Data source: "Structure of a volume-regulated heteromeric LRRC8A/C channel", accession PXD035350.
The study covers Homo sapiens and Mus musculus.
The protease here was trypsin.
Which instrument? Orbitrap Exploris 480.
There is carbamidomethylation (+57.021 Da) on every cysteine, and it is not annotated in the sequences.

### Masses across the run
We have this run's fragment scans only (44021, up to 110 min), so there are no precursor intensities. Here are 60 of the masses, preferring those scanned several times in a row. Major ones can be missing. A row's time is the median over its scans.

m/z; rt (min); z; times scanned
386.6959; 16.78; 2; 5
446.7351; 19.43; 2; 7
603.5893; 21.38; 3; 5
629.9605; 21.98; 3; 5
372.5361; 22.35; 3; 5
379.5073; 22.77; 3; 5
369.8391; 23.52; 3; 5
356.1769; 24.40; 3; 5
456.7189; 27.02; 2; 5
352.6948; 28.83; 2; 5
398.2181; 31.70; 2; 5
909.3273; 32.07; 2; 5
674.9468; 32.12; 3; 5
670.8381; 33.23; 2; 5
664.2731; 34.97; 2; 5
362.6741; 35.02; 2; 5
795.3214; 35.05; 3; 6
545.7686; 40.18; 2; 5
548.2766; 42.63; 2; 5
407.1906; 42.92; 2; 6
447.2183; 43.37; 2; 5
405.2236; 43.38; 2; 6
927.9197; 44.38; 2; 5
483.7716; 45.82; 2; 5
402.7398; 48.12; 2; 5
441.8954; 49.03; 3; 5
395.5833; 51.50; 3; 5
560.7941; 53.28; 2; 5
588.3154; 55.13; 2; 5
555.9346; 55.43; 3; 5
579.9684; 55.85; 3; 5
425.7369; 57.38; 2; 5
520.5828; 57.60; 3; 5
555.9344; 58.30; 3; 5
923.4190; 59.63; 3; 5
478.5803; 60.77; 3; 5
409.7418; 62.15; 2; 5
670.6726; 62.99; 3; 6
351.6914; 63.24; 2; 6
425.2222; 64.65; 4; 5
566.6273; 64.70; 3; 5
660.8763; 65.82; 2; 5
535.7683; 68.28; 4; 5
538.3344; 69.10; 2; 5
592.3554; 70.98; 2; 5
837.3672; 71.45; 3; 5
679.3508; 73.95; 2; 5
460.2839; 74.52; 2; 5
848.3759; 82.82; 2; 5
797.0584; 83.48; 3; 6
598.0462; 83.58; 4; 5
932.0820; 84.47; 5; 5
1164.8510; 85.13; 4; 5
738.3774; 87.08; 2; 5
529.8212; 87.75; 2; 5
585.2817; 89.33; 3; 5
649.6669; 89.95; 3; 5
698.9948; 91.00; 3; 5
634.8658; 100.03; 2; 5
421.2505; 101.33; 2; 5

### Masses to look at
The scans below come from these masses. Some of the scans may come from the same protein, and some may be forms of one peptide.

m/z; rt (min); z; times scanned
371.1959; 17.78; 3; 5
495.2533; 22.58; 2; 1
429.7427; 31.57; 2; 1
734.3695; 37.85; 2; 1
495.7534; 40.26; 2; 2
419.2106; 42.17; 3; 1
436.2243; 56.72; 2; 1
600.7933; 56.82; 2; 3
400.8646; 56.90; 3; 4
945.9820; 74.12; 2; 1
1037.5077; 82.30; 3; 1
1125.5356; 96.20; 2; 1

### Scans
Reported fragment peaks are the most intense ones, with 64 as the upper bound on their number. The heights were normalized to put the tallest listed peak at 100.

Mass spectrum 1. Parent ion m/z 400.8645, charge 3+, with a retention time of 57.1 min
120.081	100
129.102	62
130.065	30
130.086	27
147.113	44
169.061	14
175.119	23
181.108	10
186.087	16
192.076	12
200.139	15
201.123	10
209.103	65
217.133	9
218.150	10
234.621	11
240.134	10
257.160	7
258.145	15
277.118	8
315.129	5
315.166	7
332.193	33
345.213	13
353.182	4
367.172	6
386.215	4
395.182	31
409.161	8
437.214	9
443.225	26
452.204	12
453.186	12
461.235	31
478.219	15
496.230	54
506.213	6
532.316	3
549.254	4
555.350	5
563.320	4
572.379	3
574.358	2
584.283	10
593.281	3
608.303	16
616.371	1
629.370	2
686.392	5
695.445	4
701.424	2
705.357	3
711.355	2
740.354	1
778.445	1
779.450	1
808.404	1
Peptide call: AHWTPFEGQK, very high
Source protein: Multifunctional protein CAD (CAD, P27708)
Annotated peaks: 120.081 (immonium F); 209.103 (b2); 129.102 (y1-H2O); 496.230 (b4); 147.113 (y1); 332.193 (y3); 395.182 (b3); 461.235 (y4); 130.086 (y1-NH3); 443.225 (y4-H2O); 186.087 (internal GQ); 608.303 (y5); 258.145 (y2-NH3); 478.219 (b4-H2O); 181.108 (a2); 277.118 (internal FE); 257.160 (y2-H2O); 315.166 (y3-NH3); 315.129 (internal EGQ); 353.182 (y6++); 705.357 (y6); 593.281 (b5); 740.354 (b6)

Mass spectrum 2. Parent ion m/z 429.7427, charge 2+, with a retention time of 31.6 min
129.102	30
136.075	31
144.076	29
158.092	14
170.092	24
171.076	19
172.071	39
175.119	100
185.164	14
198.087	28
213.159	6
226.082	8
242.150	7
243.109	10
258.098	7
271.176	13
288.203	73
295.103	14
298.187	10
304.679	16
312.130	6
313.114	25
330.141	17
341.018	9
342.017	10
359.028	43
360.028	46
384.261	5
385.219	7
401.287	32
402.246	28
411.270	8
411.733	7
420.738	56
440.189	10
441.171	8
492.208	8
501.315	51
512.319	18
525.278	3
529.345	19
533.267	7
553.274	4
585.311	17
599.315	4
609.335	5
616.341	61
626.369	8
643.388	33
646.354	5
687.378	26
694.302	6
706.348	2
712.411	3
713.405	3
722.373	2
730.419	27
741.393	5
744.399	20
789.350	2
Peptide call: QSNQILR, very high
Source protein: NF-kappa-B essential modulator (IKBKG, Q9Y6K9)
Annotated peaks: 175.119 (y1); 288.203 (y2); 420.738 (p-H2O++); 643.388 (y5); 401.287 (y3); 198.087 (b2-H2O); 730.419 (y6); 313.114 (b3-NH3); 529.345 (y4); 512.319 (y4-NH3); 330.141 (b3); 158.092 (y1-NH3); 271.176 (y2-NH3); 440.189 (b4-H2O); 243.109 (internal NQ); 441.171 (b4-NH3); 242.150 (internal QI); 312.130 (b3-H2O); 384.261 (y3-NH3); 553.274 (b5-H2O); 712.411 (y6-H2O)

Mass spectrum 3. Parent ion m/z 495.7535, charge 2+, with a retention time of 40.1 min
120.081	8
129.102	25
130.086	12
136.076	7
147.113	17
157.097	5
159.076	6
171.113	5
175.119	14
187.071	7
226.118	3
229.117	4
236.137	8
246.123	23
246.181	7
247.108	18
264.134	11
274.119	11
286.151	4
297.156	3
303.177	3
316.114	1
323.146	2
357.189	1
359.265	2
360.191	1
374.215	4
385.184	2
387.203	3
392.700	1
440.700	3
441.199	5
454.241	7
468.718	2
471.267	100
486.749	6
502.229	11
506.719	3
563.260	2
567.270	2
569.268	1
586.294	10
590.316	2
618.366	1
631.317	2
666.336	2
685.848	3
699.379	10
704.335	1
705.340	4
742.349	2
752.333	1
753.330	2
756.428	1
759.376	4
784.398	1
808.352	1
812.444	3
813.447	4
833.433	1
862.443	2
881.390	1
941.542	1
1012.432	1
Peptide call: QYLDPAQR, very high
Source protein: Methyltransferase-like 26 (METTL26, Q96S19)
Annotated peaks: 471.267 (y4); 175.119 (y1); 264.134 (a2); 274.119 (b2-H2O); 502.229 (b4-H2O); 586.294 (y5); 699.379 (y6); 236.137 (y4++); 136.076 (immonium Y); 454.241 (y4-NH3); 486.749 (p-H2O++); 286.151 (y2-NH3); 374.215 (y3); 229.117 (internal LD); 387.203 (b3-H2O); 297.156 (internal PAQ); 303.177 (y2); 862.443 (y7); 569.268 (y5-NH3); 357.189 (y3-NH3)

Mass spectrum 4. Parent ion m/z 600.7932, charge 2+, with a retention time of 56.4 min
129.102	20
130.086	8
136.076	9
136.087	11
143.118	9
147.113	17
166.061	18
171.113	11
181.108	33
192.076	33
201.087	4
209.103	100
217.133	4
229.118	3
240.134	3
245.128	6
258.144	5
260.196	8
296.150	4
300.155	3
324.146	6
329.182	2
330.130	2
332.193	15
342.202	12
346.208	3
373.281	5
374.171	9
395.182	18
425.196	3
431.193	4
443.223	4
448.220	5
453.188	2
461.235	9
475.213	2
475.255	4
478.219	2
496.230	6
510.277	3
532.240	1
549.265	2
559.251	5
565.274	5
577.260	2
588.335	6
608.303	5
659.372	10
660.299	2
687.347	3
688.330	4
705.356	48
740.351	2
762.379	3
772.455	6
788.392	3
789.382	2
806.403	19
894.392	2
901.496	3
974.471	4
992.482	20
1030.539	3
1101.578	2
The same neutral mass as scan 1, in a different charge state. The peaks in common include scan 1's b3, b4, b6, y1, y3, y4, y5 and y6.
Peptide call: AHWTPFEGQK, very high
Source protein: Multifunctional protein CAD (CAD, P27708)
Annotated peaks: 209.103 (b2); 705.356 (y6); 181.108 (a2); 129.102 (y1-H2O); 992.482 (y8); 806.403 (y7); 395.182 (b3); 147.113 (y1); 332.193 (y3); 461.235 (y4); 374.171 (internal PFE); 130.086 (y1-NH3); 245.128 (internal PF); 496.230 (b4); 324.146 (internal HW); 559.251 (internal PFEGQ); 258.144 (y2-NH3); 565.274 (y9++); 608.303 (y5); 296.150 (internal HW-CO); 217.133 (internal PF-CO); 974.471 (y8-H2O); 431.193 (internal PFEG); 688.330 (y6-NH3); 443.223 (y4-H2O); 687.347 (y6-H2O); 788.392 (y7-H2O); 425.196 (internal HWT); 789.382 (y7-NH3); 478.219 (b4-H2O); 740.351 (b6)

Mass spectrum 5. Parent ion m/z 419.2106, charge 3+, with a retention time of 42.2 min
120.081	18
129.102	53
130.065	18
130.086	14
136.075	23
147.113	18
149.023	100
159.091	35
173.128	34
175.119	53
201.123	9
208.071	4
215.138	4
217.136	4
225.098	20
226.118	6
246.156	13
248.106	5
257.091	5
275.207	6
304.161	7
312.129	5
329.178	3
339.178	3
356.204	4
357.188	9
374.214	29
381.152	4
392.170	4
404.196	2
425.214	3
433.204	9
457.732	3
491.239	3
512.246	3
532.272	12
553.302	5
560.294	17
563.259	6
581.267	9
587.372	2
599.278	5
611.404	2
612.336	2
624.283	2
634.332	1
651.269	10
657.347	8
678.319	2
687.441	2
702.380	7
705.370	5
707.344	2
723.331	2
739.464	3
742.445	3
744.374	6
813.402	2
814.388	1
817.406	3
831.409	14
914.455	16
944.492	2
Peptide call: SLSHSSPWQAR, very high
Source protein: 1-phosphatidylinositol 3-phosphate 5-kinase (PIKFYVE, Q9Y2I7)
Annotated peaks: 175.119 (y1); 159.091 (immonium W); 173.128 (a2); 374.214 (y3); 560.294 (y4); 831.409 (y7); 246.156 (y2); 581.267 (b6-H2O); 357.188 (y3-NH3); 201.123 (b2); 657.347 (y5); 744.374 (y6); 599.278 (b6); 312.129 (internal SHS); 356.204 (y3-H2O); 329.178 (y5++); 512.246 (b5); 425.214 (b4); 678.319 (b7-H2O); 813.402 (y7-H2O); 814.388 (y7-NH3)

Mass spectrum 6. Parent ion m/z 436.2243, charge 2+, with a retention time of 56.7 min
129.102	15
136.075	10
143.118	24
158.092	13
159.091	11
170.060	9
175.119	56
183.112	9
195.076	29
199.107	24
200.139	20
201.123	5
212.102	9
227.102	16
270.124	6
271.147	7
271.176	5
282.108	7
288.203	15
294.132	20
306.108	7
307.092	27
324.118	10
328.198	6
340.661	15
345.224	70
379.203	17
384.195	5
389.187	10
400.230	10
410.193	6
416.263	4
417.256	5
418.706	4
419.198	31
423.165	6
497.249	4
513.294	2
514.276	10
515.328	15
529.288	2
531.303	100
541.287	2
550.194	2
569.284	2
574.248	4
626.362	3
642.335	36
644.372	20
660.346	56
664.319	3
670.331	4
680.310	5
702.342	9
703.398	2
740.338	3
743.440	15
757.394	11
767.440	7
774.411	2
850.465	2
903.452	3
Peptide call: NPEWGLR, very high
Source protein: Methyltransferase-like 26 (METTL26, Q96S19)
Annotated peaks: 531.303 (y4); 345.224 (y3); 660.346 (y5); 175.119 (y1); 642.335 (y5-H2O); 195.076 (b2-NH3); 199.107 (internal PE-CO); 379.203 (y6++); 227.102 (internal PE); 288.203 (y2); 158.092 (y1-NH3); 757.394 (y6); 159.091 (immonium W); 514.276 (y4-NH3); 324.118 (b3-NH3); 212.102 (b2); 328.198 (y3-NH3); 271.176 (y2-NH3); 680.310 (b6-NH3); 513.294 (y4-H2O)

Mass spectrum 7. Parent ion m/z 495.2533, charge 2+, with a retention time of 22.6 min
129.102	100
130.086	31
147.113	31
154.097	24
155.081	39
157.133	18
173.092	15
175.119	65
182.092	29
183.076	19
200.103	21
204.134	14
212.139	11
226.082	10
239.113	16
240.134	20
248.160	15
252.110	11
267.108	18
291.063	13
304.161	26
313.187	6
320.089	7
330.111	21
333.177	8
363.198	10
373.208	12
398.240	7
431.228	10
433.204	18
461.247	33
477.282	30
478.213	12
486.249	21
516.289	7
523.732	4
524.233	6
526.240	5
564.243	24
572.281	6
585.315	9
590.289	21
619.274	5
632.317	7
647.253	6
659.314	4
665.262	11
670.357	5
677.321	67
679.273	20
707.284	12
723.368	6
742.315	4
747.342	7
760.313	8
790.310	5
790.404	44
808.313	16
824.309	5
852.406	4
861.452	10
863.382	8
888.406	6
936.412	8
Peptide call: QALSESQAR, very high
Source protein: Kinesin-like protein KIFC3 (KIFC3, Q9BVG8)
Annotated peaks: 677.321 (y6); 175.119 (y1); 790.404 (y7); 461.247 (y4); 182.092 (b2-H2O); 200.103 (b2); 486.249 (p-H2O++); 590.289 (y5); 183.076 (b2-NH3); 431.228 (y8++); 572.281 (y5-H2O); 313.187 (b3); 659.314 (y6-H2O)

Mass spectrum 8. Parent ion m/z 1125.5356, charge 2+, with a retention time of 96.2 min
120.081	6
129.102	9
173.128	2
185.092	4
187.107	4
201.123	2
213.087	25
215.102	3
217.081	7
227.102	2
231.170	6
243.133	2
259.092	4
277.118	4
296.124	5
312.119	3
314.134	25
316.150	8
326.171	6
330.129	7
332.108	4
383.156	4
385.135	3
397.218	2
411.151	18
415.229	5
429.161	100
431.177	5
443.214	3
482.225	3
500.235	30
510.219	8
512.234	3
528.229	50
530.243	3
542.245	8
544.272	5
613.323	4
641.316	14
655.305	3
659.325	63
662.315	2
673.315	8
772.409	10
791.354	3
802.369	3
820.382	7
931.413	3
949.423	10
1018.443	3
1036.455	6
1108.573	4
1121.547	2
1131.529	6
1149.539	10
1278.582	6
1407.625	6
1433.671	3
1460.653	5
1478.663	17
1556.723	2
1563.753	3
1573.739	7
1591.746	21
Peptide call: GTKQEEFESIEEALPDTDVL, very high
Source protein: Multifunctional protein CAD (CAD, P27708)
Annotated peaks: 429.161 (internal PDTD); 659.325 (y6); 528.229 (internal PDTDV); 314.134 (internal PDT); 1591.746 (b14); 1478.663 (b13); 641.316 (y6-H2O); 949.423 (b8); 772.409 (y7); 1149.539 (b10); 316.150 (internal TDV); 673.315 (b6); 820.382 (b7); 1573.739 (b14-H2O); 330.129 (internal EEA); 1278.582 (b11); 231.170 (y2); 1407.625 (b12); 1131.529 (b10-H2O); 120.081 (immonium F); 1036.455 (b9); 326.171 (internal LPD); 544.272 (b5); 1460.653 (b13-H2O); 296.124 (internal PDT-H2O); 415.229 (b4); 431.177 (internal DTDV); 332.108 (internal DTD); 1018.443 (b9-H2O); 443.214 (internal IEEA); 312.119 (internal EEA-H2O); 931.413 (b8-H2O); 1563.753 (a14); 655.305 (b6-H2O); 802.369 (b7-H2O); 397.218 (b4-H2O); 1121.547 (a10)

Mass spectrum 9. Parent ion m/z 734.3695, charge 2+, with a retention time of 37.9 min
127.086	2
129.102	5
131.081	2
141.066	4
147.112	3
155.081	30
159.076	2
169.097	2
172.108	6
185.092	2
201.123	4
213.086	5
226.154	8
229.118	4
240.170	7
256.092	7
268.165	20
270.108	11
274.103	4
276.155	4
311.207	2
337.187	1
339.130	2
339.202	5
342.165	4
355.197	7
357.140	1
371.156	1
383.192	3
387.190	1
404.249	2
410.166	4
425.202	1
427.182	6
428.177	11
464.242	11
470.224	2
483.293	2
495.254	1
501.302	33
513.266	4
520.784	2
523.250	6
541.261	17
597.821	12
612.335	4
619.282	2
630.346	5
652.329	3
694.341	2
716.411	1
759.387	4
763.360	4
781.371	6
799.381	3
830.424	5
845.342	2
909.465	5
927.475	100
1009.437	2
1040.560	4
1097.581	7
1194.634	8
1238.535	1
Peptide call: ASDPGLPAEEPKEK, very high
Source protein: Multifunctional protein CAD (CAD, P27708)
Annotated peaks: 927.475 (y8); 501.302 (y4); 155.081 (internal PG); 268.165 (internal PGL); 541.261 (b6); 597.821 (y11++); 270.108 (internal DPG); 464.242 (y8++); 428.177 (b5); 1194.634 (y11); 226.154 (internal PK); 256.092 (b3-H2O); 1097.581 (y10); 355.197 (internal EPK); 427.182 (internal PAEE); 523.250 (b6-H2O); 830.424 (y7); 339.202 (internal GLPA); 630.346 (y5); 909.465 (y8-H2O); 213.086 (internal DP); 129.102 (y1-H2O); 759.387 (y6); 274.103 (b3); 1040.560 (y9); 276.155 (y2); 141.066 (b2-H2O); 410.166 (b5-H2O); 612.335 (y5-H2O); 513.266 (a6); 652.329 (internal PAEEPK); 147.112 (y1); 383.192 (internal DPGL); 483.293 (y4-H2O); 185.092 (internal DP-CO); 520.784 (y9++); 169.097 (internal PA); 404.249 (y3); 127.086 (internal PG-CO); 159.076 (b2); 131.081 (a2); 337.187 (internal EPK-H2O); 357.140 (internal SDPG); 371.156 (b4)

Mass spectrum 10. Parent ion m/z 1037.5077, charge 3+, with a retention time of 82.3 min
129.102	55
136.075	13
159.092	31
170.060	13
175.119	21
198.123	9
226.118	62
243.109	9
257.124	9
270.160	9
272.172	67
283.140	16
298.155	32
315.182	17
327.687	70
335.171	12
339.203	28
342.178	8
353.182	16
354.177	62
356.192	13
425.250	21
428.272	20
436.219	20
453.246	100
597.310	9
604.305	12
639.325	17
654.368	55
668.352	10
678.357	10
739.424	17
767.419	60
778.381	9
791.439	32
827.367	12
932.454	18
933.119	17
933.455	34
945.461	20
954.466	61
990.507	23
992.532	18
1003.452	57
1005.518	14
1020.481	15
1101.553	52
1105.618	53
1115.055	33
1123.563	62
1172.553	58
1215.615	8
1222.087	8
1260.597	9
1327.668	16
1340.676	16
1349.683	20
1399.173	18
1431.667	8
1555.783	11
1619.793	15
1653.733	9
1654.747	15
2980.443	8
Peptide call: KWPQGAVPQLPPSAPATSEMTTT[Phospho]PERPR, low; KWPQGAVPQLPPSAPATS[Phospho]EMTTTPERPR, very low; KWPQGAVPQLPPSAPATSEMT[Phospho]TTPERPR, very low; KWPQGAVPQLPPSAPAT[Phospho]SEMTTTPERPR, very low
Too few site-determining ions to place the modification firmly.
Source protein: Multifunctional protein CAD (CAD, P27708)
Annotated peaks, assuming the first: 453.246 (internal PQGAV); 327.687 (y5++); 272.172 (y2); 1123.563 (y21-H3PO4++); 226.118 (internal PQ); 354.177 (internal PQGA); 954.466 (y18-H3PO4++); 767.419 (b7); 1172.553 (y21++); 1003.452 (y18++); 654.368 (y5); 1105.618 (b10); 298.155 (b2-NH3); 159.092 (immonium W); 339.203 (internal PQL); 175.119 (y1); 428.272 (y3); 1349.683 (y26-H3PO4++); 992.532 (b9); 315.182 (b2); 739.424 (a7); 283.140 (internal PQG); 353.182 (internal PPSA); 1654.747 (y14 isotope); 356.192 (internal QGAV); 827.367 (y14++); 668.352 (b6); 1653.733 (y14); 597.310 (b5); 198.123 (internal PQ-CO); 778.381 (y14-H3PO4++); 257.124 (internal QGA); 1222.087 (y22++)

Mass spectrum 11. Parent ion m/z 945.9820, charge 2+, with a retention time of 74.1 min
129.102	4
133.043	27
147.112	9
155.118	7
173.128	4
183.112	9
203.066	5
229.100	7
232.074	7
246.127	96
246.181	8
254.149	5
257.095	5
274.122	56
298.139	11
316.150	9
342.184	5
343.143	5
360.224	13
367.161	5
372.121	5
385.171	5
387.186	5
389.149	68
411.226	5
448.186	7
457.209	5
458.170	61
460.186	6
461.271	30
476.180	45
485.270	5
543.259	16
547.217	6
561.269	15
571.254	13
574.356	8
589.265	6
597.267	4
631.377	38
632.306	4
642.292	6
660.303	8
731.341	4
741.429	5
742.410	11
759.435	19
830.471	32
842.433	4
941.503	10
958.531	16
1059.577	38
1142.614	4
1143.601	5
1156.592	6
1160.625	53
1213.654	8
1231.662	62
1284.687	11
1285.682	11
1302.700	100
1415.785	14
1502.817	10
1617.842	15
Peptide call: CLDSIAATTQAQGLTNVK, very high
Source protein: Methyltransferase-like 26 (METTL26, Q96S19)
Annotated peaks: 1302.700 (y13); 246.127 (a2); 389.149 (b3); 1231.662 (y12); 458.170 (b4-H2O); 274.122 (b2); 1160.625 (y11); 476.180 (b4); 1059.577 (y10); 631.377 (y6); 830.471 (y8); 461.271 (y4); 133.043 (a1); 759.435 (y7); 958.531 (y9); 561.269 (a5); 1617.842 (y16); 1415.785 (y14); 571.254 (b5-H2O); 360.224 (y3); 1285.682 (y13-NH3); 298.139 (internal LDS-H2O); 1284.687 (y13-H2O); 742.410 (y7-NH3); 1502.817 (y15); 941.503 (y9-NH3); 147.112 (y1); 316.150 (internal LDS); 1213.654 (y12-H2O); 574.356 (y5); 246.181 (y2); 660.303 (b6); 448.186 (a4); 642.292 (b6-H2O); 589.265 (b5); 1143.601 (y11-NH3); 387.186 (internal DSIA); 203.066 (internal DS); 741.429 (y7-H2O); 731.341 (b7); 129.102 (y1-H2O); 1142.614 (y11-H2O); 632.306 (a6)

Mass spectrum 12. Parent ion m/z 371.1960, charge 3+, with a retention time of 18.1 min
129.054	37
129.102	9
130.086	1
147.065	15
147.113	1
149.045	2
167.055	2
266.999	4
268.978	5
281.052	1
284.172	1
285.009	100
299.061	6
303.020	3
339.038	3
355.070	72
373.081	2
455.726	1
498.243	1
Peptide call: LKEEAEQHK, high
Source protein: NF-kappa-B essential modulator (IKBKG, Q9Y6K9)
Annotated peaks: 129.102 (y1-H2O); 147.113 (y1); 284.172 (y2); 130.086 (y1-NH3)

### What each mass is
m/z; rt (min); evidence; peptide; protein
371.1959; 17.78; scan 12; LKEEAEQHK; IKBKG
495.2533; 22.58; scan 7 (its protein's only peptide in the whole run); QALSESQAR; KIFC3 (rests on one peptide)
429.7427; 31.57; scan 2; QSNQILR; IKBKG
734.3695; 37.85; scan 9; ASDPGLPAEEPKEK; CAD
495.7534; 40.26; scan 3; QYLDPAQR; METTL26
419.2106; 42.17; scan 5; SLSHSSPWQAR; PIKFYVE
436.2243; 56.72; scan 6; NPEWGLR; METTL26
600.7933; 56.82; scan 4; AHWTPFEGQK; CAD
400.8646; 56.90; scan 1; AHWTPFEGQK; CAD
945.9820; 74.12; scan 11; CLDSIAATTQAQGLTNVK; METTL26
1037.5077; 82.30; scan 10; KWPQGAVPQLPPSAPATSEMTTT[Phospho]PERPR (site uncertain); CAD
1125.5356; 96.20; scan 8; GTKQEEFESIEEALPDTDVL; CAD

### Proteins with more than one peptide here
- Scans 1, 4, 8, 9 and 10: 4 peptides of Multifunctional protein CAD (CAD, P27708). These scans cover residues 1769-1778, 1811-1838, 1858-1871 and 2123-2142 of its 2225 residues.
- Scans 2 and 12: 2 peptides of NF-kappa-B essential modulator (IKBKG, Q9Y6K9). These scans cover residues 67-73 and 284-292 of its 419 residues.
- Scans 3, 6 and 11: 3 peptides of Methyltransferase-like 26 (METTL26, Q96S19). These scans cover residues 20-27, 63-80 and 164-170 of its 204 residues.